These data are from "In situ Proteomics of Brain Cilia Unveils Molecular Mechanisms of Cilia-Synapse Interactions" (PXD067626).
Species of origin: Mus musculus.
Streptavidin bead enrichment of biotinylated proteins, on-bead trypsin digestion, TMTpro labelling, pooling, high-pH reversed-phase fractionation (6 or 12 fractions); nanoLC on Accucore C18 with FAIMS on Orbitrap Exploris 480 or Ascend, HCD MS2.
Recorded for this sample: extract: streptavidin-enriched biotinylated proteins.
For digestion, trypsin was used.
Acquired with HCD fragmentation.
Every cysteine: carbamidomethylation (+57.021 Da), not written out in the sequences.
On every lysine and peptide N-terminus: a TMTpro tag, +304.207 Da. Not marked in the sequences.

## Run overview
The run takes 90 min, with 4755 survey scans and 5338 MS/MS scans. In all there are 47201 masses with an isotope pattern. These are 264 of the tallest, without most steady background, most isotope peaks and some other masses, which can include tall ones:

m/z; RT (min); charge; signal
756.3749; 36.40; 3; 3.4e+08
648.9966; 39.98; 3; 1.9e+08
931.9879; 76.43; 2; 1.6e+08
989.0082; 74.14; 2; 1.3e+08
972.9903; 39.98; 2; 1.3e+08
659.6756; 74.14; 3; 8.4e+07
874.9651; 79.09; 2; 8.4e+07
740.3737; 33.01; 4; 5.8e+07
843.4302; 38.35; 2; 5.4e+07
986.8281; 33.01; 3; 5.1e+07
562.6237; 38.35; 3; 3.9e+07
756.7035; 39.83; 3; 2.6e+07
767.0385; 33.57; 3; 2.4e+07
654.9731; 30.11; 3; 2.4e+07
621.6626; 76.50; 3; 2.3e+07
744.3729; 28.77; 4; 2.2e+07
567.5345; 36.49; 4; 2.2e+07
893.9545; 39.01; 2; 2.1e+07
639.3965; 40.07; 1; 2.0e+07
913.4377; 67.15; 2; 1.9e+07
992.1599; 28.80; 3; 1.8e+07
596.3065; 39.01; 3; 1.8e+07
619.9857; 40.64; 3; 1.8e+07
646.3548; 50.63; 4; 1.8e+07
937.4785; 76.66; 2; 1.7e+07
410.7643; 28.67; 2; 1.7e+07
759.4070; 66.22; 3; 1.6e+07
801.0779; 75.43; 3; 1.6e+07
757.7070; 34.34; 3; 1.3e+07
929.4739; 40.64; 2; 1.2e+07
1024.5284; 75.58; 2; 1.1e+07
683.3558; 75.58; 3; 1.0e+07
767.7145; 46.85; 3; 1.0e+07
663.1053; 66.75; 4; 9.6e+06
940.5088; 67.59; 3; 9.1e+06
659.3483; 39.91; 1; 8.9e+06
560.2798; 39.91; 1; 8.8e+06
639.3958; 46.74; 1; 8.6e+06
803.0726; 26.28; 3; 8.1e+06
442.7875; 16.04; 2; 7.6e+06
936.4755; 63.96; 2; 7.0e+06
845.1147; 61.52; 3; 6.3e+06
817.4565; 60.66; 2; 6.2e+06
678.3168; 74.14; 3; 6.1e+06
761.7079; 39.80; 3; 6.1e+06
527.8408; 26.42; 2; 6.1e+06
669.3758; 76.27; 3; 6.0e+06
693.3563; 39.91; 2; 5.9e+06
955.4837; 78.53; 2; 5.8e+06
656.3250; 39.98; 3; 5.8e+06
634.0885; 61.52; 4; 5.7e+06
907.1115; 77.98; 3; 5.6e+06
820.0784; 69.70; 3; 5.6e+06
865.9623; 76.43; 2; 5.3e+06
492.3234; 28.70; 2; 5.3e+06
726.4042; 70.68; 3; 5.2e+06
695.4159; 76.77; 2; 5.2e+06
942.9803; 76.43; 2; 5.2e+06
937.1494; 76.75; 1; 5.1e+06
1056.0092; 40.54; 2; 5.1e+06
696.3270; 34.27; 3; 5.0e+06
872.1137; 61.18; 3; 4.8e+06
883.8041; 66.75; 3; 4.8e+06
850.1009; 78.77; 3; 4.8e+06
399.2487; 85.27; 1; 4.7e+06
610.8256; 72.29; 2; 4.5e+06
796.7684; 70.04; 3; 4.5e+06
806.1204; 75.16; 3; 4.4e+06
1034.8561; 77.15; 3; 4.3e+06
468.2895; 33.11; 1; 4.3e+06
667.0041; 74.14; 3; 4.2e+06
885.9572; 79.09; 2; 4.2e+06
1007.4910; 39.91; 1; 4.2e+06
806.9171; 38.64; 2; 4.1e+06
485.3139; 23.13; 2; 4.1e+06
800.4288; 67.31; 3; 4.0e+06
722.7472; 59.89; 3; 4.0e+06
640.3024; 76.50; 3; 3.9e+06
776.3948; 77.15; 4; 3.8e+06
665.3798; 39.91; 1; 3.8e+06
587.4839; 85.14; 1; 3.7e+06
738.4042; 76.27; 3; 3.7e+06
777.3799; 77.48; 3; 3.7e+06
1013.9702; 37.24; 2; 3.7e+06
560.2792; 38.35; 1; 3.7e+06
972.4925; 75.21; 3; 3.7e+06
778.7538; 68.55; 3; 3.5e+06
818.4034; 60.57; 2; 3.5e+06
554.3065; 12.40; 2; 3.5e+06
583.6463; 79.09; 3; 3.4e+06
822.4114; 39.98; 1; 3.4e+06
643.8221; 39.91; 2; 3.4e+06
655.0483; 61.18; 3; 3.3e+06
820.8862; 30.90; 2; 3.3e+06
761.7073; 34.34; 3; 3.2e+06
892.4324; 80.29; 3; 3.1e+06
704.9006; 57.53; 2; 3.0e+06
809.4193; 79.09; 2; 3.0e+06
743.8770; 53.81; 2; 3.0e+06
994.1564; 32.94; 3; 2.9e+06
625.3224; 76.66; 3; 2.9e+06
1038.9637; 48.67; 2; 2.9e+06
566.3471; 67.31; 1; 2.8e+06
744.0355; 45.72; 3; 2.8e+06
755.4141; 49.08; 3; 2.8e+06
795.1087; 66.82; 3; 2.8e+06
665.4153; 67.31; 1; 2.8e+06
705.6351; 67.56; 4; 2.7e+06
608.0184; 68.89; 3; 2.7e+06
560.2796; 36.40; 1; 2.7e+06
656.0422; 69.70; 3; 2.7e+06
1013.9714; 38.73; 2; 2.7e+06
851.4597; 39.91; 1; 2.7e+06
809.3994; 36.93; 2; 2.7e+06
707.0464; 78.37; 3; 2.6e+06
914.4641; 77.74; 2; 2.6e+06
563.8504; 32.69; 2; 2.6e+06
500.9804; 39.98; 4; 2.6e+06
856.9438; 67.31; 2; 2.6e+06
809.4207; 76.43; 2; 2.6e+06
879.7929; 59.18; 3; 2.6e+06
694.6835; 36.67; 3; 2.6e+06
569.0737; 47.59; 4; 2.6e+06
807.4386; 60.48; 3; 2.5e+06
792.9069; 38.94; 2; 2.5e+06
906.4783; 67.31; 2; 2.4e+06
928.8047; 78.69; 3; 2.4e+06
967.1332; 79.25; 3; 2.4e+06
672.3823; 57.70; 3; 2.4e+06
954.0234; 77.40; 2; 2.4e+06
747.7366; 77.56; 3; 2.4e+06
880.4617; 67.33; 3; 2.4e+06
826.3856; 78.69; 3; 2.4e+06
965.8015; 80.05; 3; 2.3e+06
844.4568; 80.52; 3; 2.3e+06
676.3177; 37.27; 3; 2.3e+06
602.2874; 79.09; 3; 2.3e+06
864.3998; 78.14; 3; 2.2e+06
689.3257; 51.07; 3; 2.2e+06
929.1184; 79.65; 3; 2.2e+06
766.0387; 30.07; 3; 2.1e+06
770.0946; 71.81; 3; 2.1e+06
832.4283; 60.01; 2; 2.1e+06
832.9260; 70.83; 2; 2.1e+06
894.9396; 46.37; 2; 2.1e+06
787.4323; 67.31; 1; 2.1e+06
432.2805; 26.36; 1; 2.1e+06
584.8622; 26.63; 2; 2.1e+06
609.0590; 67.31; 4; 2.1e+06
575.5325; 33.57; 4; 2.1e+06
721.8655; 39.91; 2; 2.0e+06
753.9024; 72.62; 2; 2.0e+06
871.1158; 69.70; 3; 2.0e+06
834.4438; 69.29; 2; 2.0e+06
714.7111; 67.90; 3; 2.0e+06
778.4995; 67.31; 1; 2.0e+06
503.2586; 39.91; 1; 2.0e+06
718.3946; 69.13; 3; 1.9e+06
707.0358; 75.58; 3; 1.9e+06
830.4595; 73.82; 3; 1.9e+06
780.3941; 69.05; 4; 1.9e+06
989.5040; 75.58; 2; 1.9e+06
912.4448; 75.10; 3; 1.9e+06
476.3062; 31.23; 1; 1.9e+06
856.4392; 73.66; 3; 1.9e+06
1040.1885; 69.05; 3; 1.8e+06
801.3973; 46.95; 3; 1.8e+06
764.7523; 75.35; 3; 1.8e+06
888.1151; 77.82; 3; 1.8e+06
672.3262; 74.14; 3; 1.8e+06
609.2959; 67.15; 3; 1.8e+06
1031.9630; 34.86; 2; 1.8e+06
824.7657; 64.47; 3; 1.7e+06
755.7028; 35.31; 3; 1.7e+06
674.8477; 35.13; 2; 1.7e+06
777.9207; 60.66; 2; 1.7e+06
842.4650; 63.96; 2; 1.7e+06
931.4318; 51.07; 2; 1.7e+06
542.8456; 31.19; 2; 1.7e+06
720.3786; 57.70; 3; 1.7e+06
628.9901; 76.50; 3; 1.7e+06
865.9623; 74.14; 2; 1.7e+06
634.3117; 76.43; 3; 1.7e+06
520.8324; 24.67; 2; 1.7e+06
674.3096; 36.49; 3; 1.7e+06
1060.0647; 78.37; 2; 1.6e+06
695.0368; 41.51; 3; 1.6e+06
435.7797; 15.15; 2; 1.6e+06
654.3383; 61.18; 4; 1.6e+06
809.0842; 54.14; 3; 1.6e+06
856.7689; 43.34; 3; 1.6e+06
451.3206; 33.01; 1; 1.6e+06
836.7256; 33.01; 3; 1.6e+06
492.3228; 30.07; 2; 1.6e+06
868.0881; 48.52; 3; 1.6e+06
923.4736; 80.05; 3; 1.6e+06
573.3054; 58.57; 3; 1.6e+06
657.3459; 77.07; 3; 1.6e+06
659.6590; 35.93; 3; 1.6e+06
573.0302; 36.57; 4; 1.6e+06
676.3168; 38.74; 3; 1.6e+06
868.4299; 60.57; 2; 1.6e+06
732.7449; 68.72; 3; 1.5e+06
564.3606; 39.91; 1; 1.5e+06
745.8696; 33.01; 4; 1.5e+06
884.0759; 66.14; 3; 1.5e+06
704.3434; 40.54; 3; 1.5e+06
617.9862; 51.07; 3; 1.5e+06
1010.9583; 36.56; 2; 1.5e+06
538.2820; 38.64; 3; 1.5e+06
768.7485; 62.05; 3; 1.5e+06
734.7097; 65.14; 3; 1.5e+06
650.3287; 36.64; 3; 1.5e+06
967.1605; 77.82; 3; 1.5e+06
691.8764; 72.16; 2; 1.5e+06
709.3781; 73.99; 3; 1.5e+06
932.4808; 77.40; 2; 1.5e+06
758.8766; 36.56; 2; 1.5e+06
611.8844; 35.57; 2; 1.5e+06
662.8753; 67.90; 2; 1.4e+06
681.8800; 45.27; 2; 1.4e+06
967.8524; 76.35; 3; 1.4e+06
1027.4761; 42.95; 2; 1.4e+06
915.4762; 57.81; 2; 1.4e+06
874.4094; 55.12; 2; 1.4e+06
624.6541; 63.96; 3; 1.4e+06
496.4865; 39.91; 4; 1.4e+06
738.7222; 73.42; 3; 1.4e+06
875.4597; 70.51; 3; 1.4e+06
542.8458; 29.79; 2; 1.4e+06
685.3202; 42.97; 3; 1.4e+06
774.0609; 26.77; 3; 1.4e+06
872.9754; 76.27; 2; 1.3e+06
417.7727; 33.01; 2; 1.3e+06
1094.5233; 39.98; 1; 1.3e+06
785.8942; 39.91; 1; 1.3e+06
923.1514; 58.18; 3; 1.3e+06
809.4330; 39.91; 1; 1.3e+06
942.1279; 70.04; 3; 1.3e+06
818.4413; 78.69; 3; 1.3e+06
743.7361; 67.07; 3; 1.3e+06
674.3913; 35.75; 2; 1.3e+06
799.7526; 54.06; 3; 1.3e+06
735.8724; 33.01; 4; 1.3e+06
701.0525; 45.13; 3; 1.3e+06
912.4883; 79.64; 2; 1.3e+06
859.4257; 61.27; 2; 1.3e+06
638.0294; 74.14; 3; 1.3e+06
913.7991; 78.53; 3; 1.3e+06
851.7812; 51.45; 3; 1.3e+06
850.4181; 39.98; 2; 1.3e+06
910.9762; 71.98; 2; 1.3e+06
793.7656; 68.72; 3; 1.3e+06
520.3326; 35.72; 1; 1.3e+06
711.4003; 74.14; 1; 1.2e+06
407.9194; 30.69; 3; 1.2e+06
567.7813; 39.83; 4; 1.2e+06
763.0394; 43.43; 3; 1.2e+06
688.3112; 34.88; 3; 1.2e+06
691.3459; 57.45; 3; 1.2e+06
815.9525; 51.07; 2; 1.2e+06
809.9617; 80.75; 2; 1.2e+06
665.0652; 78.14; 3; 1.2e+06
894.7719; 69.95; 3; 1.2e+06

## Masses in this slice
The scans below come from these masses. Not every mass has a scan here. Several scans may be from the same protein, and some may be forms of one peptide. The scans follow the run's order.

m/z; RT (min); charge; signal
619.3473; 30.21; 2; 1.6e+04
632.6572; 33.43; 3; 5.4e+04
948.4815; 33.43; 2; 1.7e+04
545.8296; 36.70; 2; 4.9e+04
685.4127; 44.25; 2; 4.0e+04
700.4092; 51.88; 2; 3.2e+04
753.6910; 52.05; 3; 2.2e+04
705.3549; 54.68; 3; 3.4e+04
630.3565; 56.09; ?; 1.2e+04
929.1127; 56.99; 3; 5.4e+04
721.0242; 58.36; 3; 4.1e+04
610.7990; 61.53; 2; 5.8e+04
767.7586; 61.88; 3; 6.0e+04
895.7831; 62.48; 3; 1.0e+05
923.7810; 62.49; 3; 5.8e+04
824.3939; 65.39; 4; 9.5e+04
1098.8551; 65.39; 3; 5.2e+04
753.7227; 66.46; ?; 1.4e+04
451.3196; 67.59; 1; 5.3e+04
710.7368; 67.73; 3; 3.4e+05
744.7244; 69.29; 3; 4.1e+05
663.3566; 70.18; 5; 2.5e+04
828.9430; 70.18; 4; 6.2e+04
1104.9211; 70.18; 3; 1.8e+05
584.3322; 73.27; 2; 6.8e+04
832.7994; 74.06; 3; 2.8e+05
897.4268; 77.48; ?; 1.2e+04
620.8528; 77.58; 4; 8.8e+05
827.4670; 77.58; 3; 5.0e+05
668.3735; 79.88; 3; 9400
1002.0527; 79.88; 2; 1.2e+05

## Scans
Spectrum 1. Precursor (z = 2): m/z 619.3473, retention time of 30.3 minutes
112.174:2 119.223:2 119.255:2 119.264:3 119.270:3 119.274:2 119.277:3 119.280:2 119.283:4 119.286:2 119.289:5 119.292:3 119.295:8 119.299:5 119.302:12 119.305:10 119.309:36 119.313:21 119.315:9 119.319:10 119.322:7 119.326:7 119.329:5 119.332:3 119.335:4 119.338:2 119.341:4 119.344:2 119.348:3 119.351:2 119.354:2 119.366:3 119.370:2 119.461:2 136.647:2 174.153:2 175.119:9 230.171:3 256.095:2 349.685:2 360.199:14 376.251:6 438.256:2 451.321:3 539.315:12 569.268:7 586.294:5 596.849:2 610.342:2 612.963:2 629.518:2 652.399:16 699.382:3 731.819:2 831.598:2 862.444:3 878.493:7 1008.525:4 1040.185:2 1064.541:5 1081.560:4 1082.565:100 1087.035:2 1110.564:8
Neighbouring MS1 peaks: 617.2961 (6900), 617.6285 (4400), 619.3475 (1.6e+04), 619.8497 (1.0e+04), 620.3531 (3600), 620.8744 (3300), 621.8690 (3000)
Assigned peaks: {"175.119": "y1 +R", "360.199": "y3 +GQ", "586.294": "y5 +PE", "699.382": "y6 +I", "862.444": "y7 +Y", "376.251": "b1 +A", "539.315": "b2 +Y", "652.399": "b3 +I", "878.493": "b5 +PE", "569.268": "y5-NH3", "610.342": "precursor-H2O 2+"}
Best candidate: AYIPEGQR
Match probability: 0.95
Protein: Somatotropin (Gh1, P06880)

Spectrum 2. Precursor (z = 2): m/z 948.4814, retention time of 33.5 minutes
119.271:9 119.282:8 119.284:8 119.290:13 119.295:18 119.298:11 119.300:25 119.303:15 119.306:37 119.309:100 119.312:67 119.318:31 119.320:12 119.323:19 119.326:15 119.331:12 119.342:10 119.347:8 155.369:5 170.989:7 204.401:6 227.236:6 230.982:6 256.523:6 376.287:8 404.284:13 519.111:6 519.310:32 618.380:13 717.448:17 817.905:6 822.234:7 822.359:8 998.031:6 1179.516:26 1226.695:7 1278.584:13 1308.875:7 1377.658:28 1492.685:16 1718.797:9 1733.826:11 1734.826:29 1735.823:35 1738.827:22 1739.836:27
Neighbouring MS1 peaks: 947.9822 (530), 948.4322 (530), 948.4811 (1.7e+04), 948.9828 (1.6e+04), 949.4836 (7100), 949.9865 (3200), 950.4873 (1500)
Assigned peaks: {"822.359": "y8", "1179.516": "y12", "1278.584": "y13 +V", "1377.658": "y14 +V", "1492.685": "y15 +D", "404.284": "b1 +V", "519.310": "b2 +D", "618.380": "b3 +V", "717.448": "b4 +V", "376.287": "a1"}
Best candidate: VDVVGATQGQAGSCSR
Match probability: 0.90
Protein: Eukaryotic translation initiation factor 4B (Eif4b, Q8BGD9)

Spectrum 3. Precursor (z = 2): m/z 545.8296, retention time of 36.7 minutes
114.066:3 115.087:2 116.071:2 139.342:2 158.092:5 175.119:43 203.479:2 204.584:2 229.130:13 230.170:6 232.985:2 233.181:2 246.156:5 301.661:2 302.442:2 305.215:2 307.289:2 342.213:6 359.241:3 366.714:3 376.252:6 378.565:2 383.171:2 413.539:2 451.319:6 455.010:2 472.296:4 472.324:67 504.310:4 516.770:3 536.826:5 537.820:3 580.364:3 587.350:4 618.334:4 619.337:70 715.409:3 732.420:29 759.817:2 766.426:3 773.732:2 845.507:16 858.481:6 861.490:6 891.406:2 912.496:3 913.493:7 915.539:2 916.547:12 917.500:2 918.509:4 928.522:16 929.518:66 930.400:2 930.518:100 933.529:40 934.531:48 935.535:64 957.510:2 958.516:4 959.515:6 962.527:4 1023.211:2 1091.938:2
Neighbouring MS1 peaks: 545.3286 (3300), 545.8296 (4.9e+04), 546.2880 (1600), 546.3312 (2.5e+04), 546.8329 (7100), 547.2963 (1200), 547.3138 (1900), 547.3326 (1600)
Assigned peaks: {"175.119": "y1 +R", "246.156": "y2 +A", "359.241": "y3 +L", "472.324": "y4 +I", "587.350": "y5 +D", "715.409": "y6 +Q", "376.252": "b1 +A", "504.310": "b2 +Q", "619.337": "b3 +D", "732.420": "b4 +I", "845.507": "b5 +L", "916.547": "b6 +A", "158.092": "y1-NH3", "229.130": "y2-NH3", "342.213": "y3-NH3", "536.826": "precursor-H2O 2+", "305.215": "whole tag"}
Best candidate: AQDILAR
Match probability: 0.99
Protein: Sodium/potassium-transporting ATPase subunit alpha-2 (Atp1a2, Q6PIE5)

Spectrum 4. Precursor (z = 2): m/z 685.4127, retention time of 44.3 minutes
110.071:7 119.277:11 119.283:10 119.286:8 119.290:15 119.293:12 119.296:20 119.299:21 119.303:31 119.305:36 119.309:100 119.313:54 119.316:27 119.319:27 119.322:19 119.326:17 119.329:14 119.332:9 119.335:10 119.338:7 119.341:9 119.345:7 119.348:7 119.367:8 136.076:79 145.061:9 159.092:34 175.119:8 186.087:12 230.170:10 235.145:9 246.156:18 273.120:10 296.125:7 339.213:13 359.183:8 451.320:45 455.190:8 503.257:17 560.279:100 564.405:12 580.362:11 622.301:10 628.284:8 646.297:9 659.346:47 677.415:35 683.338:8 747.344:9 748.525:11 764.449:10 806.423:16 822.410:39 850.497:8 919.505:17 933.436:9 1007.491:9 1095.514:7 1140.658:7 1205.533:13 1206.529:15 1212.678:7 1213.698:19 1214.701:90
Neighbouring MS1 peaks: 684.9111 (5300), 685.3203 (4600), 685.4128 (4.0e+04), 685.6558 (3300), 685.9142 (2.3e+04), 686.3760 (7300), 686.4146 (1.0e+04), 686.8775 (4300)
Assigned peaks: {"451.320": "y1 +K", "564.405": "y2 +L", "748.525": "y4 +AL", "622.301": "b3 +SDD", "806.423": "b5 +AL", "919.505": "b6 +L"}
Best candidate: SDDALLK
Match probability: 0.65
Protein: Somatotropin (Gh1, P06880) (or a close relative), if the peptide is right

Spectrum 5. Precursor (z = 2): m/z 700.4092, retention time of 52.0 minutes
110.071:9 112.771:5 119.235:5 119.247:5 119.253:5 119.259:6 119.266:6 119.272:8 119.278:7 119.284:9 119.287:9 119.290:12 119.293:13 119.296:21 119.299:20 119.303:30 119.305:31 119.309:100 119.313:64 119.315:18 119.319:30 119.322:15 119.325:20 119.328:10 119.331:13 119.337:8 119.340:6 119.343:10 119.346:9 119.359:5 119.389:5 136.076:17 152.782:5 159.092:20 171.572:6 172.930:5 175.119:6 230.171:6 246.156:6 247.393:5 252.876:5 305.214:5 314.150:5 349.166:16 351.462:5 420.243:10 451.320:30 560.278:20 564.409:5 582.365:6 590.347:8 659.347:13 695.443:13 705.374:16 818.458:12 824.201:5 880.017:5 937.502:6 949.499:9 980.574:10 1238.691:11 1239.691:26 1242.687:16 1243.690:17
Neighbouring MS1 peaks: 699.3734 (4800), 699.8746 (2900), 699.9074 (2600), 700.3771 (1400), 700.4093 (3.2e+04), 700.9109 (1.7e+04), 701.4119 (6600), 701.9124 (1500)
Assigned peaks: {"451.320": "y1 +K", "582.365": "y2 +M", "695.443": "y3 +L", "980.574": "y6 +AVD", "420.243": "b1 +D", "590.347": "b3 +AV", "705.374": "b4 +D", "818.458": "b5 +L", "949.499": "b6 +M", "305.214": "whole tag"}
Best candidate: DAVDLMK
Match probability: 0.90
Protein: Serine hydrolase BPHL (Bphl, Q8R164)

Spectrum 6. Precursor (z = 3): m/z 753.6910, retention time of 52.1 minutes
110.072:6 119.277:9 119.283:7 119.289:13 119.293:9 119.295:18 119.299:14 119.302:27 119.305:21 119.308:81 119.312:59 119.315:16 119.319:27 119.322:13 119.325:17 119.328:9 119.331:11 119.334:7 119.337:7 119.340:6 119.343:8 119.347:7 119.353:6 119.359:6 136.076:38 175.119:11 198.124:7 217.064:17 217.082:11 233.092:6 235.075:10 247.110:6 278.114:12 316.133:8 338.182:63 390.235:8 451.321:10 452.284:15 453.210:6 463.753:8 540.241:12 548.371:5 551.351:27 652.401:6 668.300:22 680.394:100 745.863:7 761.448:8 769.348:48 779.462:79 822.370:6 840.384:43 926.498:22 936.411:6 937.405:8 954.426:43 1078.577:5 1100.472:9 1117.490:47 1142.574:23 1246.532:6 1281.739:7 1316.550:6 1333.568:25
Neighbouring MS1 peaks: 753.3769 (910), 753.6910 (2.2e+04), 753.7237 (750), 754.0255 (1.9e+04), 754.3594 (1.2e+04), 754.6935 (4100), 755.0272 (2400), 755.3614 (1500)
Assigned peaks: {"175.119": "y1 +R", "338.182": "y2 +Y", "453.210": "y3 +D", "540.241": "y4 +S", "668.300": "y5 +Q", "769.348": "y6 +T", "840.384": "y7 +A", "954.426": "y8 +N", "1117.490": "y9 +Y", "1246.532": "y10 +E", "1333.568": "y11 +S", "452.284": "b1 +F", "551.351": "b2 +V", "680.394": "b3 +E", "779.462": "b4 +V", "926.498": "b5 +M(+15.99)", "1142.574": "b7 +SE", "822.370": "y7-H2O", "936.411": "y8-H2O", "937.405": "y8-NH3", "1100.472": "y9-NH3", "1316.550": "y11-NH3", "761.448": "b4-H2O", "1078.577": "b7-CH4SO", "652.401": "a3", "217.064": "int(M(+15.99)S-H2O)", "217.082": "int(SE)", "235.075": "int(M(+15.99)S)", "247.110": "int(VM(+15.99))", "278.114": "int(YN)", "136.076": "immonium Y"}
Best candidate: FVEVM(+15.99)SEYNATQSDYR
Match probability: 0.99
Protein: Syntaxin-1A (Stx1a, O35526)

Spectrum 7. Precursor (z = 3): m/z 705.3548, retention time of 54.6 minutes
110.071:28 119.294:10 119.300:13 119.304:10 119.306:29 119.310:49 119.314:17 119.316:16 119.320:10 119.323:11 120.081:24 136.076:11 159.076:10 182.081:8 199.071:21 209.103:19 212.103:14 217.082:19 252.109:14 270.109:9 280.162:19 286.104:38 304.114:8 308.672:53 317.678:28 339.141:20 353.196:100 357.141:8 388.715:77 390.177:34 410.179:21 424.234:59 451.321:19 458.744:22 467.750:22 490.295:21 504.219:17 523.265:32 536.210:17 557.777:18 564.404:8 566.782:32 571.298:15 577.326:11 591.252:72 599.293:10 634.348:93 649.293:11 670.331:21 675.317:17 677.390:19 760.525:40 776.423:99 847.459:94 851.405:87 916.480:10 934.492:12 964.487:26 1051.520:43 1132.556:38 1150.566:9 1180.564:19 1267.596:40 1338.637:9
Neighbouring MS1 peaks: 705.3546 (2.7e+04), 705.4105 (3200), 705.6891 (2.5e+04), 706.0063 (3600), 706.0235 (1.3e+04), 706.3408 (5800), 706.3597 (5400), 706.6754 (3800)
Assigned peaks: {"182.081": "y1 +Y", "390.177": "y3 +HA", "504.219": "y4 +N", "591.252": "y5 +S", "851.405": "y7 +FI", "964.487": "y8 +L", "1051.520": "y9 +S", "1180.564": "y10 +E", "1267.596": "y11 +S", "1338.637": "y12 +A", "490.295": "b2 +GQ", "577.326": "b3 +S", "634.348": "b4 +G", "776.423": "b6 +AA", "847.459": "b7 +A", "934.492": "b8 +S", "1150.566": "b10 +ES", "916.480": "b8-H2O", "1132.556": "b10-H2O", "159.076": "int(AS)", "199.071": "int(SE-H2O)", "209.103": "int(HA)", "217.082": "int(SE)", "252.109": "int(NH)", "286.104": "int(SES-H2O)", "304.114": "int(SES)", "339.141": "int(SNH)", "410.179": "int(SNHA)", "110.071": "immonium H", "120.081": "immonium F", "136.076": "immonium Y"}
Best candidate: GQSGAAASESLFISNHAY
Match probability: 0.99
Protein: Fructose-bisphosphate aldolase A (Aldoa, P05064)

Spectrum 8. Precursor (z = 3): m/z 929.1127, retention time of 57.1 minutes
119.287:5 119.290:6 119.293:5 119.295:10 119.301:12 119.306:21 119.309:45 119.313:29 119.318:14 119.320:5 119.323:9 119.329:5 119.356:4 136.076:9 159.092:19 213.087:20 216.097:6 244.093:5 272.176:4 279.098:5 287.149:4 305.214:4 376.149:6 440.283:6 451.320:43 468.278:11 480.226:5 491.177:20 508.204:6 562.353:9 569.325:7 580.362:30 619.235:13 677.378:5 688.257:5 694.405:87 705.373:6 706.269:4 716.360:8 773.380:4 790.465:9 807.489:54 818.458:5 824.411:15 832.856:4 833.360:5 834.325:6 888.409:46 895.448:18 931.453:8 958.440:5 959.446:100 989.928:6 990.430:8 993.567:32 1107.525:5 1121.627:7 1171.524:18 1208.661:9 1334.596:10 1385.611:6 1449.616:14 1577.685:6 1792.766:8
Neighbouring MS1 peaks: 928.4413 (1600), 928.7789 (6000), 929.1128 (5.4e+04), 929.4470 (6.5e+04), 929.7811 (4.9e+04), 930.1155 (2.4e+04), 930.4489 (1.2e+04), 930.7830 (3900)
Assigned peaks: {"451.320": "y1 +K", "580.362": "y2 +E", "694.405": "y3 +N", "807.489": "y4 +L", "993.567": "y5 +W", "1121.627": "y6 +Q", "1208.661": "y7 +S", "468.278": "b1 +Y", "569.325": "b2 +T", "716.360": "b3 +M(+15.99)", "773.380": "b4 +G", "888.409": "b5 +D", "959.446": "b6 +A", "1171.524": "b8 +PD", "1334.596": "b9 +Y", "1449.616": "b10 +D", "1577.685": "b11 +Q", "1792.766": "b13 +SQ", "562.353": "y2-H2O", "677.378": "y3-NH3", "790.465": "y4-NH3", "824.411": "b5-CH4SO", "895.448": "b6-CH4SO", "1107.525": "b8-CH4SO", "1385.611": "b10-CH4SO", "440.283": "a1", "931.453": "a6", "213.087": "int(PD)", "216.097": "int(QS)", "244.093": "int(DQ)", "279.098": "int(DY)", "376.149": "int(PDY)", "491.177": "int(PDYD)", "619.235": "int(PDYDQ)", "706.269": "int(PDYDQS)", "136.076": "immonium Y", "159.092": "immonium W", "305.214": "whole tag"}
Best candidate: YTM(+15.99)GDAPDYDQSQWLNEK
Match probability: 0.99
Protein: Glutathione S-transferase Mu 7 (Gstm7, Q80W21)

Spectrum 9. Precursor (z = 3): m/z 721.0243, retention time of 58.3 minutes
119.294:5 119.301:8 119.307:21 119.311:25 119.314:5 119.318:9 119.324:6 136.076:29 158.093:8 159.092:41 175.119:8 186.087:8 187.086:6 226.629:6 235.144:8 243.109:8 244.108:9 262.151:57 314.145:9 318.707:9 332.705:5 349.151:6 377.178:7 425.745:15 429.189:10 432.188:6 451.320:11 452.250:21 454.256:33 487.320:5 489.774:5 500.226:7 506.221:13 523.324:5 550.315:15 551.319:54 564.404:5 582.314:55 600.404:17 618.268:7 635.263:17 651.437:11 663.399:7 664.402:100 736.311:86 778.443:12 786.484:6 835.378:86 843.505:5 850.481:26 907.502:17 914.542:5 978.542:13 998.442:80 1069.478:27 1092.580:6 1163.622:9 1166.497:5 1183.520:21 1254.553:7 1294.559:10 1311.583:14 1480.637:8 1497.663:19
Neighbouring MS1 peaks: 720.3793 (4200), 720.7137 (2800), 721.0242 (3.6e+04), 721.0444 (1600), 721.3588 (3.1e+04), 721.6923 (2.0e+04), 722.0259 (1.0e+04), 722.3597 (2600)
Assigned peaks: {"175.119": "y1 +R", "262.151": "y2 +S", "377.178": "y3 +D", "506.221": "y4 +E", "635.263": "y5 +E", "736.311": "y6 +T", "835.378": "y7 +V", "998.442": "y8 +Y", "1069.478": "y9 +A", "1183.520": "y10 +N", "1254.553": "y11 +A", "1311.583": "y12 +G", "1497.663": "y13 +W", "452.250": "b1 +M(+15.99)", "551.319": "b2 +V", "664.402": "b3 +I", "850.481": "b4 +W", "907.502": "b5 +G", "978.542": "b6 +A", "1092.580": "b7 +N", "1163.622": "b8 +A", "158.093": "y1-NH3", "1166.497": "y10-NH3", "1294.559": "y12-NH3", "1480.637": "y13-NH3", "487.320": "b2-CH4SO", "600.404": "b3-CH4SO", "786.484": "b4-CH4SO", "843.505": "b5-CH4SO", "914.542": "b6-CH4SO", "523.324": "a2", "186.087": "int(AN)", "243.109": "int(GAN)", "244.108": "int(WG)", "314.145": "int(GANA)", "349.151": "int(NAY)", "429.189": "int(WGAN)", "136.076": "immonium Y", "159.092": "immonium W"}
Best candidate: M(+15.99)VIWGANAYVTEEDSR
Match probability: 0.99
Protein: Serine hydrolase BPHL (Bphl, Q8R164)

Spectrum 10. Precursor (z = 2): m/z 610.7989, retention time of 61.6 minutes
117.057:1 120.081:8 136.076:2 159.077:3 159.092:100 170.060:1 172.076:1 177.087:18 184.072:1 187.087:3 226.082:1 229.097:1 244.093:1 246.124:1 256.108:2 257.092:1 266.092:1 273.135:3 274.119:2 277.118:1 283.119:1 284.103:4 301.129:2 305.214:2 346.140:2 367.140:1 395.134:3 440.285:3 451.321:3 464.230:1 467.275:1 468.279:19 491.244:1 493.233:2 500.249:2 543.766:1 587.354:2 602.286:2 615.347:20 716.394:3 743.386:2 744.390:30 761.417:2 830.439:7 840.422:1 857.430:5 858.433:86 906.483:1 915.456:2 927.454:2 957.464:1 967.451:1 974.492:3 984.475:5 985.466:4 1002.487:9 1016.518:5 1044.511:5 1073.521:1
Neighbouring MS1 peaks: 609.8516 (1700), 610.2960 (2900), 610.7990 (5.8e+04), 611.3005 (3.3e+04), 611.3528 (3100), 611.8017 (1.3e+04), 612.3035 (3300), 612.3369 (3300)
Assigned peaks: {"177.087": "y2 +SA", "468.279": "b1 +Y", "615.347": "b2 +F", "744.390": "b3 +E", "858.433": "b4 +N", "1044.511": "b5 +W", "159.077": "y2-H2O", "840.422": "b4-H2O", "440.285": "a1", "587.354": "a2", "716.394": "a3", "830.439": "a4", "1016.518": "a5", "602.286": "precursor-NH3 2+", "226.082": "int(EN-H2O)", "244.093": "int(EN)", "246.124": "int(WS-CO)", "256.108": "int(WS-H2O)", "273.135": "int(NW-CO)", "274.119": "int(WS)", "277.118": "int(FE)", "301.129": "int(NW)", "120.081": "immonium F", "136.076": "immonium Y", "159.092": "immonium W", "305.214": "whole tag"}
Best candidate: YFENWSA
Match probability: 0.90
Protein: Cytochrome c oxidase subunit 2 (Mtco2, P00405)

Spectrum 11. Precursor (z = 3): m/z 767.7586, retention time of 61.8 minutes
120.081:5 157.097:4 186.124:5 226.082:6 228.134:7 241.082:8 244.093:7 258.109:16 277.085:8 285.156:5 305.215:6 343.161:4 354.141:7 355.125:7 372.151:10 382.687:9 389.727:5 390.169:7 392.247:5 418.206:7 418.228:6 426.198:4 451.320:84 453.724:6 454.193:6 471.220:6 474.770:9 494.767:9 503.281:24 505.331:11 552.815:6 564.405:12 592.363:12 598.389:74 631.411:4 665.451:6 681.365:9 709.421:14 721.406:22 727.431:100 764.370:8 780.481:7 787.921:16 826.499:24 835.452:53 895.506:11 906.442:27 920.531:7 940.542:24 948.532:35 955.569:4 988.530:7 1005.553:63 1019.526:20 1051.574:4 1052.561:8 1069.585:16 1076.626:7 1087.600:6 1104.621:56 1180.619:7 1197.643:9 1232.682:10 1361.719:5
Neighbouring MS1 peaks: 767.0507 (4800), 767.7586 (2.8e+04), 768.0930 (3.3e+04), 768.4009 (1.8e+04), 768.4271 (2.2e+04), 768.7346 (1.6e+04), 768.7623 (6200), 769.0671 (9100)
Assigned peaks: {"451.320": "y1 +K", "598.389": "y2 +F", "727.431": "y3 +E", "826.499": "y4 +V", "940.542": "y5 +N", "1069.585": "y6 +E", "1197.643": "y7 +Q", "392.247": "b1 +S", "505.331": "b2 +L", "592.363": "b3 +S", "721.406": "b4 +E", "835.452": "b5 +N", "948.532": "b6 +L", "1005.553": "b7 +G", "1104.621": "b8 +V", "1232.682": "b9 +Q", "1361.719": "b10 +E", "709.421": "y3-H2O", "1051.574": "y6-H2O", "1052.561": "y6-NH3", "1180.619": "y7-NH3", "988.530": "b7-NH3", "1087.600": "b8-NH3", "920.531": "a6", "1076.626": "a8", "157.097": "int(GV)", "226.082": "int(EN-H2O)", "228.134": "int(NL)", "244.093": "int(EN)", "258.109": "int(QE)", "285.156": "int(NLG)", "343.161": "int(ENV)", "354.141": "int(QEN-H2O)", "372.151": "int(QEN)", "471.220": "int(VQEN)", "120.081": "immonium F", "305.215": "whole tag"}
Best candidate: SLSENLGVQENVEFK
Match probability: 0.99
Protein: GDP-Man:Man(3)GlcNAc(2)-PP-Dol alpha-1,2-mannosyltransferase (Alg11, Q3TZM9)

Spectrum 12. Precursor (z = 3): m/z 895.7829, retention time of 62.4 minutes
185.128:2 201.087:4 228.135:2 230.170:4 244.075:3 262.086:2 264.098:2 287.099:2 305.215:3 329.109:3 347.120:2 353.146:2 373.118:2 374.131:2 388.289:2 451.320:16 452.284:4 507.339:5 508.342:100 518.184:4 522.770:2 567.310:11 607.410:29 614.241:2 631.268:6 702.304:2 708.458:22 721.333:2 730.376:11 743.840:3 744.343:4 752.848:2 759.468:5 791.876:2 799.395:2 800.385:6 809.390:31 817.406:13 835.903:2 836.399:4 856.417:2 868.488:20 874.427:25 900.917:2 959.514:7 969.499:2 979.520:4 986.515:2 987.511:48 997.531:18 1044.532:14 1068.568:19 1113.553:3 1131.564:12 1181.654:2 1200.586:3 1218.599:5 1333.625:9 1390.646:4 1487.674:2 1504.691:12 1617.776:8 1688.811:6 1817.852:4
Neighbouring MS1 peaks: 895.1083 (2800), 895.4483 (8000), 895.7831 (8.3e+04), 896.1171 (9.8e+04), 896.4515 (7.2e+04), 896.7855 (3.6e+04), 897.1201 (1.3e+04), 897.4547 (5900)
Assigned peaks: {"451.320": "y1 +K", "508.342": "y2 +G", "607.410": "y3 +V", "708.458": "y4 +T", "868.488": "y5 +C", "997.531": "y6 +E", "1068.568": "y7 +A", "1181.654": "y8 +L", "452.284": "b1 +F", "567.310": "b2 +D", "730.376": "b3 +Y", "817.406": "b4 +S", "874.427": "b5 +G", "987.511": "b6 +I", "1044.532": "b7 +G", "1131.564": "b8 +S", "1218.599": "b9 +S", "1333.625": "b10 +D", "1390.646": "b11 +G", "1504.691": "b12 +N", "1617.776": "b13 +L", "1688.811": "b14 +A", "1817.852": "b15 +E", "979.520": "y6-H2O", "799.395": "b4-H2O", "856.417": "b5-H2O", "969.499": "b6-H2O", "1113.553": "b8-H2O", "1200.586": "b9-H2O", "1487.674": "b12-NH3", "959.514": "a6", "185.128": "int(LA)", "201.087": "int(AE)", "228.135": "int(NL)", "244.075": "int(CT-H2O)", "262.086": "int(CT)", "287.099": "int(DGN)", "347.120": "int(GSSD)", "374.131": "int(SDGN)", "305.215": "whole tag"}
Best candidate: FDYSGIGSSDGNLAECTVGK
Match probability: 0.99
Protein: Palmitoyl-protein thioesterase ABHD10, mitochondrial (Abhd10, Q6PE15)

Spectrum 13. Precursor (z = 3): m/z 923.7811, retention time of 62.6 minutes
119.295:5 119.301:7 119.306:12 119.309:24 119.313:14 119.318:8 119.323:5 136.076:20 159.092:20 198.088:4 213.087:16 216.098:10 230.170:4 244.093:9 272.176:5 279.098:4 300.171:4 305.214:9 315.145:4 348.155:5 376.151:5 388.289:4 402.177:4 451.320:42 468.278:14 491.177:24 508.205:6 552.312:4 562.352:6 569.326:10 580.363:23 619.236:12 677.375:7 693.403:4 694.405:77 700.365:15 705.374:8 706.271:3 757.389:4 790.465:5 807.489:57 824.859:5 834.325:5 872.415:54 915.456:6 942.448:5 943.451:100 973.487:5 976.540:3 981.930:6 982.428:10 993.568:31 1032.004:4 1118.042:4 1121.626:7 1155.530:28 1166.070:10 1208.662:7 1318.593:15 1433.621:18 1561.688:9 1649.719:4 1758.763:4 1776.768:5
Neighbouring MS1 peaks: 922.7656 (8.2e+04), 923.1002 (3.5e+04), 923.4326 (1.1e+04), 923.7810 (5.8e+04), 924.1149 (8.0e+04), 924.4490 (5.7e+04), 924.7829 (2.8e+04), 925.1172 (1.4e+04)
Against scan 8, this peptide measures about 15.99 Da lighter. The peaks in common include that scan's b2, y1, y2, y3, y4, y5, y6 and y7. Moved by the same mass: scan 8's b3 to 700.365, b4 to 757.389, b5 to 872.415, b6 to 943.451, b8 to 1155.530.
Assigned peaks: {"451.320": "y1 +K", "580.363": "y2 +E", "694.405": "y3 +N", "807.489": "y4 +L", "993.568": "y5 +W", "1121.626": "y6 +Q", "1208.662": "y7 +S", "468.278": "b1 +Y", "569.326": "b2 +T", "700.365": "b3 +M", "757.389": "b4 +G", "872.415": "b5 +D", "943.451": "b6 +A", "1155.530": "b8 +PD", "1318.593": "b9 +Y", "1433.621": "b10 +D", "1561.688": "b11 +Q", "1776.768": "b13 +SQ", "562.352": "y2-H2O", "677.375": "y3-NH3", "790.465": "y4-NH3", "976.540": "y5-NH3", "552.312": "y6-H2O 2+", "1758.763": "b13-H2O", "915.456": "a6", "198.088": "int(QS-H2O)", "213.087": "int(PD)", "216.098": "int(QS)", "244.093": "int(DQ)", "272.176": "int(WL-CO)", "279.098": "int(DY)", "300.171": "int(WL)", "315.145": "int(QW)", "376.151": "int(PDY)", "402.177": "int(SQW)", "491.177": "int(PDYD)", "619.236": "int(PDYDQ)", "706.271": "int(PDYDQS)", "136.076": "immonium Y", "159.092": "immonium W", "305.214": "whole tag"}
Best candidate: YTMGDAPDYDQSQWLNEK
Match probability: 0.99
Protein: Glutathione S-transferase Mu 7 (Gstm7, Q80W21)

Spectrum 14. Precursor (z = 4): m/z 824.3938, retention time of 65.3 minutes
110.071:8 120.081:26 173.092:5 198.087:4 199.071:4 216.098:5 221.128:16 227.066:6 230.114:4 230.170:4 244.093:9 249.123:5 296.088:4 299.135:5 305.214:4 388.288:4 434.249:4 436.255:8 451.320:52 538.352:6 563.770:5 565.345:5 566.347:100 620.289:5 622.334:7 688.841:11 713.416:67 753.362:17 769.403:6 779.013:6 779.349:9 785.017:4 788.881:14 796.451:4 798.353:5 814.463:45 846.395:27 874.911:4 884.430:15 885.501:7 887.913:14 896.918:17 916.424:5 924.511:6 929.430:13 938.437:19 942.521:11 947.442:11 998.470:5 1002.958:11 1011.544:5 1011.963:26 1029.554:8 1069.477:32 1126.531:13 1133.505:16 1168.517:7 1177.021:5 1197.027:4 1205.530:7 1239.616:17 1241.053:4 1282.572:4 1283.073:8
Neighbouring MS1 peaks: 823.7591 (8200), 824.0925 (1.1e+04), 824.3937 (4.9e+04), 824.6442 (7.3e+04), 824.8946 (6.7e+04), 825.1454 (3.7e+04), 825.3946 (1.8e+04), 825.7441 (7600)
Assigned peaks: {"451.320": "y1 +K", "566.347": "y2 +D", "713.416": "y3 +F", "814.463": "y4 +T", "885.501": "y5 +A", "942.521": "y6 +G", "1029.554": "y7 +S", "436.255": "b1 +M", "622.334": "b2 +W", "769.403": "b3 +F", "884.430": "b4 +D", "998.470": "b5 +N", "1126.531": "b6 +Q", "1239.616": "b7 +I", "688.841": "b8 2+ +H", "753.362": "b9 2+ +E", "788.881": "b10 2+ +A", "846.395": "b11 2+ +D", "896.918": "b12 2+ +T", "947.442": "b13 2+ +T", "1011.963": "b14 2+ +E", "1069.477": "b15 2+ +D", "1133.505": "b16 2+ +Q", "1177.021": "b17 2+ +S", "1205.530": "b18 2+ +G", "1241.053": "b19 2+ +A", "796.451": "y4-H2O", "434.249": "y5-H2O 2+", "924.511": "y6-H2O", "1011.544": "y7-H2O", "887.913": "b12-H2O 2+", "938.437": "b13-H2O 2+", "1002.958": "b14-H2O 2+", "1168.517": "b17-NH3 2+", "1197.027": "b18-NH3 2+", "1282.572": "b20-H2O 2+", "1283.073": "b20-NH3 2+", "173.092": "int(AT)", "198.087": "int(QS-H2O)", "216.098": "int(QS)", "221.128": "int(TF-CO)", "230.114": "int(GAT)", "244.093": "int(DQ)", "249.123": "int(TF)", "110.071": "immonium H", "120.081": "immonium F", "305.214": "whole tag"}
Best candidate: MWFDNQIHEADTTEDQSGATFDK
Match probability: 0.99
Protein: Sodium/potassium-transporting ATPase subunit alpha-2 (Atp1a2, Q6PIE5)

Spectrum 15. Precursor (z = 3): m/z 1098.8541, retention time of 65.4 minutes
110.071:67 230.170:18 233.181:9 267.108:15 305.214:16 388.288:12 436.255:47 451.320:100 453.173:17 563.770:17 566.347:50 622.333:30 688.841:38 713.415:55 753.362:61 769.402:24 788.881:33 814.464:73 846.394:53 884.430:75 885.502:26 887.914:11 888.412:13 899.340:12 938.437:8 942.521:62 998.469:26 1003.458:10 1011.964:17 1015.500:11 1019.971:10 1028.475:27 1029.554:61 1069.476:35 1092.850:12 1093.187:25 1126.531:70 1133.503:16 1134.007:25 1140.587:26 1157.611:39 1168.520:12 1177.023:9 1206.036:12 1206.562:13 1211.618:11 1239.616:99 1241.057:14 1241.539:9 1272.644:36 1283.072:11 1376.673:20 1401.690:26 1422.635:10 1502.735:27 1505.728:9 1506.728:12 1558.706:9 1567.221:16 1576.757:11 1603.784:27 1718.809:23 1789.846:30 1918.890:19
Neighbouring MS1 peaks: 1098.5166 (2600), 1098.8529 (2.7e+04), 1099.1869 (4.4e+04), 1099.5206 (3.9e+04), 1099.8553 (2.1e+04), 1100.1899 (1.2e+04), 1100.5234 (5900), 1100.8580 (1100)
The same neutral mass as scan 14, at another charge and at about the same time. Recurring here: that scan's b19 2+, y1, y2, y3, y4, y5, y6 and y7.
Assigned peaks: {"451.320": "y1 +K", "566.347": "y2 +D", "713.415": "y3 +F", "814.464": "y4 +T", "885.502": "y5 +A", "942.521": "y6 +G", "1029.554": "y7 +S", "1157.611": "y8 +Q", "1272.644": "y9 +D", "1401.690": "y10 +E", "1502.735": "y11 +T", "1603.784": "y12 +T", "1718.809": "y13 +D", "1789.846": "y14 +A", "1918.890": "y15 +E", "1028.475": "y16 2+ +H", "436.255": "b1 +M", "622.333": "b2 +W", "769.402": "b3 +F", "884.430": "b4 +D", "998.469": "b5 +N", "1126.531": "b6 +Q", "1239.616": "b7 +I", "1376.673": "b8 +H", "688.841": "b8 2+", "1505.728": "b9 +E", "753.362": "b9 2+", "1576.757": "b10 +A", "788.881": "b10 2+", "846.394": "b11 2+ +D", "1011.964": "b14 2+ +TTE", "1069.476": "b15 2+ +D", "1133.503": "b16 2+ +Q", "1177.023": "b17 2+ +S", "1241.057": "b19 2+ +GA", "1422.635": "b22 2+ +TFD", "1140.587": "y8-NH3", "1019.971": "y16-NH3 2+", "887.914": "b12-H2O 2+", "888.412": "b12-NH3 2+", "938.437": "b13-H2O 2+", "1003.458": "b14-NH3 2+", "1283.072": "b20-NH3 2+", "1211.618": "a7", "1092.850": "precursor-H2O 3+", "1093.187": "precursor-NH3 3+", "267.108": "int(HE)", "453.173": "int(HEAD)", "110.071": "immonium H", "305.214": "whole tag", "1134.007": "b16 2+ M+1", "1506.728": "b9 M+1"}
Best candidate: MWFDNQIHEADTTEDQSGATFDK
Match probability: 0.99
Protein: Sodium/potassium-transporting ATPase subunit alpha-2 (Atp1a2, Q6PIE5)

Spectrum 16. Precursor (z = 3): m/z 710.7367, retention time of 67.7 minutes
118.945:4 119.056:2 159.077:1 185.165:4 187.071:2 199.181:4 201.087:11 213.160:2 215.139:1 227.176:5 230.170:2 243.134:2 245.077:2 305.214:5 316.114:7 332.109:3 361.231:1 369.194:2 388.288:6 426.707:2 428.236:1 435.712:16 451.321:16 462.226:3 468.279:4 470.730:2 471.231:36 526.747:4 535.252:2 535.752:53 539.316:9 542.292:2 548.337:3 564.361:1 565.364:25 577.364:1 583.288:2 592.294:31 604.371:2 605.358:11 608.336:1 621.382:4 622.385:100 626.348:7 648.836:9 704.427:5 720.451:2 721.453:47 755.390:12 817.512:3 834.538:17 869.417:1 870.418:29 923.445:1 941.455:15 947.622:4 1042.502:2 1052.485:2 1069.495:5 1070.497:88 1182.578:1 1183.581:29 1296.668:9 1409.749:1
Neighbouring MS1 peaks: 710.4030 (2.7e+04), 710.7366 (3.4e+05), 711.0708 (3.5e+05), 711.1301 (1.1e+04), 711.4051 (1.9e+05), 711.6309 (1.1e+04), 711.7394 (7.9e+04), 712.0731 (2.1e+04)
Assigned peaks: {"451.321": "y1 +K", "565.364": "y2 +N", "622.385": "y3 +G", "721.453": "y4 +V", "361.231": "y4 2+", "834.538": "y5 +L", "947.622": "y6 +L", "468.279": "b1 +Y", "539.316": "b2 +A", "626.348": "b3 +S", "755.390": "b4 +E", "870.418": "b5 +D", "941.455": "b6 +A", "1070.497": "b7 +E", "1183.581": "b8 +L", "1296.668": "b9 +L", "1409.749": "b10 +L", "548.337": "y2-NH3", "604.371": "y3-H2O", "605.358": "y3-NH3", "704.427": "y4-NH3", "817.512": "y5-NH3", "608.336": "b3-H2O", "923.445": "b6-H2O", "1052.485": "b7-H2O", "1042.502": "a7", "159.077": "int(AS)", "185.165": "int(LV-CO)", "187.071": "int(DA)", "199.181": "int(LL-CO)", "201.087": "int(AE)", "213.160": "int(LV)", "215.139": "int(EL-CO)", "227.176": "int(LL)", "243.134": "int(EL)", "245.077": "int(ED)", "316.114": "int(EDA)", "332.109": "int(SED)", "305.214": "whole tag"}
Best candidate: YASEDAELLLVGNK
Match probability: 0.99
Protein: Ras-related protein Rab-12 (Rab12, P35283)

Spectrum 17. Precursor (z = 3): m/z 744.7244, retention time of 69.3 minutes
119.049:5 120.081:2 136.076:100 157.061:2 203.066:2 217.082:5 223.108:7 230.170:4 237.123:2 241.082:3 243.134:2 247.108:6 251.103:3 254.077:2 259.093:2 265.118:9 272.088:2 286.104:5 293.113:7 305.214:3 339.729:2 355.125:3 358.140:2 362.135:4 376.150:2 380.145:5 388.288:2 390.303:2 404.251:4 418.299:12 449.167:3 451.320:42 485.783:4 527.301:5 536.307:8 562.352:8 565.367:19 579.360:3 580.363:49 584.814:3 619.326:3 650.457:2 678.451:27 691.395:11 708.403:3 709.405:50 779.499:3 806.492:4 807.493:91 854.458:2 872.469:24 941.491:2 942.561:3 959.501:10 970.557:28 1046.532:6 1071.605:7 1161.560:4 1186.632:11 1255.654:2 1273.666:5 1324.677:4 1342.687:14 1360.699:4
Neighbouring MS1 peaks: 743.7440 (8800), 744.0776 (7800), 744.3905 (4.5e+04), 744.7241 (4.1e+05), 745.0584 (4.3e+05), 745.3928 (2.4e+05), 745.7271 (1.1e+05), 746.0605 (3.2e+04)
Assigned peaks: {"451.320": "y1 +K", "580.363": "y2 +E", "709.405": "y3 +E", "872.469": "y4 +Y", "959.501": "y5 +S", "1046.532": "y6 +S", "1161.560": "y7 +D", "418.299": "b1 +L", "565.367": "b2 +F", "678.451": "b3 +L", "807.493": "b4 +E", "970.557": "b5 +Y", "1071.605": "b6 +T", "1186.632": "b7 +D", "1273.666": "b8 +S", "1360.699": "b9 +S", "562.352": "y2-H2O", "691.395": "y3-H2O", "854.458": "y4-H2O", "941.491": "y5-H2O", "1255.654": "b8-H2O", "1342.687": "b9-H2O", "390.303": "a1", "650.457": "a3", "779.499": "a4", "942.561": "a5", "203.066": "int(DS)", "217.082": "int(TD)", "223.108": "int(SY-CO)", "237.123": "int(YT-CO)", "241.082": "int(EE-H2O)", "243.134": "int(LE)", "247.108": "int(YT-H2O)", "251.103": "int(SY)", "259.093": "int(EE)", "265.118": "int(YT)", "293.113": "int(EY)", "362.135": "int(YTD-H2O)", "380.145": "int(YTD)", "120.081": "immonium F", "136.076": "immonium Y", "305.214": "whole tag"}
Best candidate: LFLEYTDSSYEEK
Match probability: 0.99
Protein: Glutathione S-transferase Mu 7 (Gstm7, Q80W21)

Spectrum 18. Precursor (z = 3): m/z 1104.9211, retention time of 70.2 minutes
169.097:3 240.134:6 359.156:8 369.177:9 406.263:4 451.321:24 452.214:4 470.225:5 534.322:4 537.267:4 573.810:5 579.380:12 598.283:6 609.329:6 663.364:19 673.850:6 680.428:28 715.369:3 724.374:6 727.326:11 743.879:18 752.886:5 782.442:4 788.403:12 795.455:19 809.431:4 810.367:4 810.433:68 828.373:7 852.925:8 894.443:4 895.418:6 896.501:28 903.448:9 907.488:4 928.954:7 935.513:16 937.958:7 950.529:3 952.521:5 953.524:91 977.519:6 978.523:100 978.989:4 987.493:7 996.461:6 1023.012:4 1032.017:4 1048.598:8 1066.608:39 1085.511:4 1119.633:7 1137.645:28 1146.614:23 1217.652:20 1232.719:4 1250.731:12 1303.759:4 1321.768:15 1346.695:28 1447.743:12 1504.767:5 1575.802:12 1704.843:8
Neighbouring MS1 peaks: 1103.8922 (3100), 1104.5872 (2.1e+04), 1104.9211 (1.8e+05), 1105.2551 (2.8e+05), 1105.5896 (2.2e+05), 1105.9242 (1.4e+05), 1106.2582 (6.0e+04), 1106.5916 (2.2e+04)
Assigned peaks: {"451.321": "y1 +K", "579.380": "y2 +Q", "680.428": "y3 +T", "795.455": "y4 +D", "896.501": "y5 +T", "953.524": "y6 +G", "1066.608": "y7 +L", "1137.645": "y8 +A", "1250.731": "y9 +L", "1321.768": "y10 +A", "406.263": "b1 +T", "534.322": "b2 +Q", "663.364": "b3 +E", "810.433": "b4 +F", "907.488": "b5 +P", "978.523": "b6 +A", "1146.614": "b8 +PA", "1217.652": "b9 +A", "1346.695": "b10 +E", "1447.743": "b11 +T", "1504.767": "b12 +G", "1575.802": "b13 +A", "1704.843": "b14 +E", "935.513": "y6-H2O", "1048.598": "y7-H2O", "1119.633": "y8-H2O", "1232.719": "y9-H2O", "1303.759": "y10-H2O", "782.442": "a4", "950.529": "a6", "169.097": "int(PA)", "240.134": "int(APA)", "359.156": "int(AETG)", "369.177": "int(PAAE)", "470.225": "int(PAAET)", "537.267": "int(PAPAAE)"}
Best candidate: TQEFPAPAAETGAETSVALALGTDTQK
Match probability: 0.99
Protein: TBC1 domain family member 10B (Tbc1d10b, Q8BHL3)

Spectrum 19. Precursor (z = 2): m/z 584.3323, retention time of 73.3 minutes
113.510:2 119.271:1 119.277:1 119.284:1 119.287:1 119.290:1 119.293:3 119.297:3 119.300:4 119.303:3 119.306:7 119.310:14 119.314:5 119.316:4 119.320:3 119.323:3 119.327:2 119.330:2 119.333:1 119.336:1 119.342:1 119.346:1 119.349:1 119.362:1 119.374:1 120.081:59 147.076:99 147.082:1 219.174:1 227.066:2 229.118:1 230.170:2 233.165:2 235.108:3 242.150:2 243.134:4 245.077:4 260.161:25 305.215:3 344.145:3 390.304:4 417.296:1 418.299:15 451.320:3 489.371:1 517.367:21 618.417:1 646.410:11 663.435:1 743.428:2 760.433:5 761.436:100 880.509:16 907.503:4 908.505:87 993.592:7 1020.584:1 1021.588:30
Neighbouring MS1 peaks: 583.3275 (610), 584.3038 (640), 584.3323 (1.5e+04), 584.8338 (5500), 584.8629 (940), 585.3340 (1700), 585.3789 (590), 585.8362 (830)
Assigned peaks: {"147.076": "y1 +Q", "260.161": "y2 +L", "418.299": "b1 +L", "517.367": "b2 +V", "646.410": "b3 +E", "761.436": "b4 +D", "908.505": "b5 +F", "1021.588": "b6 +L", "242.150": "y2-H2O", "243.134": "y2-NH3", "743.428": "b4-H2O", "390.304": "a1", "489.371": "a2", "618.417": "a3", "880.509": "a5", "993.592": "a6", "227.066": "int(ED-H2O)", "229.118": "int(VE)", "245.077": "int(ED)", "344.145": "int(VED)", "120.081": "immonium F", "305.215": "whole tag"}
Best candidate: LVEDFLQ
Match probability: 0.95
Protein: Serine hydrolase BPHL (Bphl, Q8R164)

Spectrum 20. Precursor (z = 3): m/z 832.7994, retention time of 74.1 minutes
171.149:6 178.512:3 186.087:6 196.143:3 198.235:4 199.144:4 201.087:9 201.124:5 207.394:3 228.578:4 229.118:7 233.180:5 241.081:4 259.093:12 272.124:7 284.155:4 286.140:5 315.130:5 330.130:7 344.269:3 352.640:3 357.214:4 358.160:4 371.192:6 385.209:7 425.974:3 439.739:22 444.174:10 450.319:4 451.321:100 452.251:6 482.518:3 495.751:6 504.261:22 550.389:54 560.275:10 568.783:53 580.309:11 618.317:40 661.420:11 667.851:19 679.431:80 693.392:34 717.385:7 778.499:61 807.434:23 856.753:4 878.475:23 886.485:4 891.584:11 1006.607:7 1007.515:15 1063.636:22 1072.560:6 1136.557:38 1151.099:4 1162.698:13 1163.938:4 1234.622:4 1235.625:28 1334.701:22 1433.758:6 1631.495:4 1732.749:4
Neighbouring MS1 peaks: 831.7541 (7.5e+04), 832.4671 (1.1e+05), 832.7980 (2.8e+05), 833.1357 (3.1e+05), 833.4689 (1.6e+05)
Assigned peaks: {"451.321": "y1 +K", "550.389": "y2 +V", "679.431": "y3 +E", "778.499": "y4 +V", "891.584": "y5 +L", "1006.607": "y6 +D", "1063.636": "y7 +G", "1162.698": "y8 +V", "452.251": "b1 +M(+15.99)", "580.309": "b2 +Q", "693.392": "b3 +I", "807.434": "b4 +N", "878.475": "b5 +A", "1007.515": "b6 +E", "1136.557": "b7 +E", "1235.625": "b8 +V", "1334.701": "b9 +V", "1433.758": "b10 +V", "661.420": "y3-H2O", "1072.560": "b7-CH4SO", "171.149": "int(VV-CO)", "186.087": "int(NA)", "199.144": "int(VV)", "201.087": "int(AE)", "201.124": "int(EV-CO)", "229.118": "int(EV)", "241.081": "int(EE-H2O)", "259.093": "int(EE)", "272.124": "int(VGD)", "286.140": "int(GDL)", "315.130": "int(NAE)", "330.130": "int(AEE)", "358.160": "int(EEV)", "371.192": "int(VVGD)", "385.209": "int(VGDL)", "444.174": "int(NAEE)"}
Best candidate: M(+15.99)QINAEEVVVGDLVEVK
Match probability: 0.99
Protein: Sodium/potassium-transporting ATPase subunit alpha-2 (Atp1a2, Q6PIE5)

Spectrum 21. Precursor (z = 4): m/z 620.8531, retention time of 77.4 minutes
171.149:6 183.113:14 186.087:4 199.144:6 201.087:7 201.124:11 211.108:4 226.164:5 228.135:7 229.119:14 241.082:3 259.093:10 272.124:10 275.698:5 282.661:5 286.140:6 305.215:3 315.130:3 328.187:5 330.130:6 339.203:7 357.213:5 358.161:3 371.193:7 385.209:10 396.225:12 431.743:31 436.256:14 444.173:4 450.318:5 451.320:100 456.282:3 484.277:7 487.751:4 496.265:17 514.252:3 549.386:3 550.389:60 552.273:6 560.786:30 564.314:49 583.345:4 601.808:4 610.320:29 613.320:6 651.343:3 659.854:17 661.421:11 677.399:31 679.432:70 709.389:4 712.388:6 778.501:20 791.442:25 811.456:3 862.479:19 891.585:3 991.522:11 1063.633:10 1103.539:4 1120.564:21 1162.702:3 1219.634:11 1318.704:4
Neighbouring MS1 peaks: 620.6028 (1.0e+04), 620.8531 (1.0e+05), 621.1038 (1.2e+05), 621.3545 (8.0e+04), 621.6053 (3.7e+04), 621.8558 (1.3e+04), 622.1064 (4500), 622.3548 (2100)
Compared with scan 20, this peptide measures about 15.99 Da lighter. The peaks in common include that scan's y1, y2, y3, y4, y5, y7 and y8. Shifted by that mass: that scan's b1 to 436.256, b2 to 564.314, b3 to 677.399, b4 to 791.442, b5 to 862.479.
Assigned peaks: {"451.320": "y1 +K", "226.164": "y1 2+", "550.389": "y2 +V", "275.698": "y2 2+", "679.432": "y3 +E", "778.501": "y4 +V", "891.585": "y5 +L", "1063.633": "y7 +GD", "1162.702": "y8 +V", "436.256": "b1 +M", "564.314": "b2 +Q", "677.399": "b3 +I", "791.442": "b4 +N", "862.479": "b5 +A", "991.522": "b6 +E", "1120.564": "b7 +E", "1219.634": "b8 +V", "1318.704": "b9 +V", "661.421": "y3-H2O", "1103.539": "b7-NH3", "171.149": "int(VV-CO)", "186.087": "int(NA)", "199.144": "int(VV)", "201.087": "int(AE)", "201.124": "int(EV-CO)", "211.108": "int(EV-H2O)", "228.135": "int(IN)", "229.119": "int(EV)", "241.082": "int(EE-H2O)", "259.093": "int(EE)", "272.124": "int(VGD)", "286.140": "int(GDL)", "315.130": "int(NAE)", "328.187": "int(EVV)", "330.130": "int(AEE)", "358.161": "int(EEV)", "371.193": "int(VVGD)", "385.209": "int(VGDL)", "444.173": "int(NAEE)", "305.215": "whole tag"}
Best candidate: MQINAEEVVVGDLVEVK
Match probability: 0.99
Protein: Sodium/potassium-transporting ATPase subunit alpha-2 (Atp1a2, Q6PIE5)

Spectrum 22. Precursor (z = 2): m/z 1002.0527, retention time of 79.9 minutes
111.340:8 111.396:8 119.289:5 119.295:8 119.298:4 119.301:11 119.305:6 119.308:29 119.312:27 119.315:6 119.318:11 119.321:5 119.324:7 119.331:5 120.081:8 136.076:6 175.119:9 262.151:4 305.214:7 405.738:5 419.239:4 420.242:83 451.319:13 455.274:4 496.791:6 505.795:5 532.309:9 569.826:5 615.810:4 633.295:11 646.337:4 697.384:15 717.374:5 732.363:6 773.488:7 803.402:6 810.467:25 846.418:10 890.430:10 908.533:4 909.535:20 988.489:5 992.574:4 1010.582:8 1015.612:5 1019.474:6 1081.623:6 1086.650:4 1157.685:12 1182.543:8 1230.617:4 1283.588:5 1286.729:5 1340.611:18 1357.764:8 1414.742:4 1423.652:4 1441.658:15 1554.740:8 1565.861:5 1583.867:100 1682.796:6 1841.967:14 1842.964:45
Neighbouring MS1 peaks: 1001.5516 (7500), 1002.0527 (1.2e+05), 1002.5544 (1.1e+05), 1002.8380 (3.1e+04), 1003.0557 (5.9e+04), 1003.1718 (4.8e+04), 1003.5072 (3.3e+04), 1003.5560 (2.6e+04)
Assigned peaks: {"175.119": "y1 +R", "773.488": "y7", "1015.612": "y9 +LE", "1086.650": "y10 +A", "1157.685": "y11 +A", "1286.729": "y12 +E", "1357.764": "y13 +A", "1583.867": "y15 +PE", "420.242": "b1 +D", "646.337": "b3 +PE", "717.374": "b4 +A", "846.418": "b5 +E", "988.489": "b7 +AA", "1230.617": "b9 +LE", "1414.742": "b11 +LA", "1565.861": "y15-H2O", "305.214": "whole tag"}
Best candidate: DPEAEAALELALSITR
Match probability: 0.99
Protein: Valine--tRNA ligase (Vars1, Q9Z1Q9)

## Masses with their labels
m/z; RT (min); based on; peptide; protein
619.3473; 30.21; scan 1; AYIPEGQR; Gh1
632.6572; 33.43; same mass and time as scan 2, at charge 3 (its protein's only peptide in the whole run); VDVVGATQGQAGSCSR; Eif4b (rests on one peptide)
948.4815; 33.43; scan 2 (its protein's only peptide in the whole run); VDVVGATQGQAGSCSR; Eif4b (rests on one peptide)
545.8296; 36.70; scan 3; AQDILAR; Atp1a2
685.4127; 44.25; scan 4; SDDALLK (uncertain); Gh1 (or a close relative), if the peptide is right
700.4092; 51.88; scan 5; DAVDLMK; Bphl
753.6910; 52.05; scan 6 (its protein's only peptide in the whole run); FVEVM(+15.99)SEYNATQSDYR; Stx1a (rests on one peptide)
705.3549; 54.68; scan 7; GQSGAAASESLFISNHAY; Aldoa
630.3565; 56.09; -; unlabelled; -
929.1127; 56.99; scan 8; YTM(+15.99)GDAPDYDQSQWLNEK; Gstm7
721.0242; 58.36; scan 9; M(+15.99)VIWGANAYVTEEDSR; Bphl
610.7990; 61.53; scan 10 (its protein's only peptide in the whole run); YFENWSA; Mtco2 (rests on one peptide)
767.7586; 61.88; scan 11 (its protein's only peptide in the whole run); SLSENLGVQENVEFK; Alg11 (rests on one peptide)
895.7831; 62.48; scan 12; FDYSGIGSSDGNLAECTVGK; Abhd10
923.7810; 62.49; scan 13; YTMGDAPDYDQSQWLNEK; Gstm7
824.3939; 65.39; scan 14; MWFDNQIHEADTTEDQSGATFDK; Atp1a2
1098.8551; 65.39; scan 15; MWFDNQIHEADTTEDQSGATFDK; Atp1a2
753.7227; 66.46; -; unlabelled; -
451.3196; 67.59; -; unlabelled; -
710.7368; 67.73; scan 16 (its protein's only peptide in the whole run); YASEDAELLLVGNK; Rab12 (rests on one peptide)
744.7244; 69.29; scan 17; LFLEYTDSSYEEK; Gstm7
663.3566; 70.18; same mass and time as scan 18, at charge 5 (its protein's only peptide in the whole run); TQEFPAPAAETGAETSVALALGTDTQK; Tbc1d10b (rests on one peptide)
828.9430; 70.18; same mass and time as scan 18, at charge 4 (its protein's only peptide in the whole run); TQEFPAPAAETGAETSVALALGTDTQK; Tbc1d10b (rests on one peptide)
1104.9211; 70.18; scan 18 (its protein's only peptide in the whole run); TQEFPAPAAETGAETSVALALGTDTQK; Tbc1d10b (rests on one peptide)
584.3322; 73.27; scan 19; LVEDFLQ; Bphl
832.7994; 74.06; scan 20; M(+15.99)QINAEEVVVGDLVEVK; Atp1a2
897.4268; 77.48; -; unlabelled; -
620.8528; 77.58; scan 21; MQINAEEVVVGDLVEVK; Atp1a2
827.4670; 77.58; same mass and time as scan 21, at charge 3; MQINAEEVVVGDLVEVK; Atp1a2
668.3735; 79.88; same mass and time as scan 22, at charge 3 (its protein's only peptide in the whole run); DPEAEAALELALSITR; Vars1 (rests on one peptide)
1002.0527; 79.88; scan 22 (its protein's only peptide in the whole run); DPEAEAALELALSITR; Vars1 (rests on one peptide)

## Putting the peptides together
- Scans 3, 14, 15, 20 and 21: 3 peptides of Sodium/potassium-transporting ATPase subunit alpha-2 (Atp1a2, Q6PIE5). These scans cover residues 66-72, 176-192 and 389-411 of its 1020 residues.
- Scans 5, 9 and 19: 3 peptides of Serine hydrolase BPHL (Bphl, Q8R164). These scans cover residues 120-126, 159-174 and 285-291 of its 291 residues.
- Scans 8, 13 and 17: 2 peptides of Glutathione S-transferase Mu 7 (Gstm7, Q80W21). These scans cover residues 19-31 and 33-50 of its 218 residues.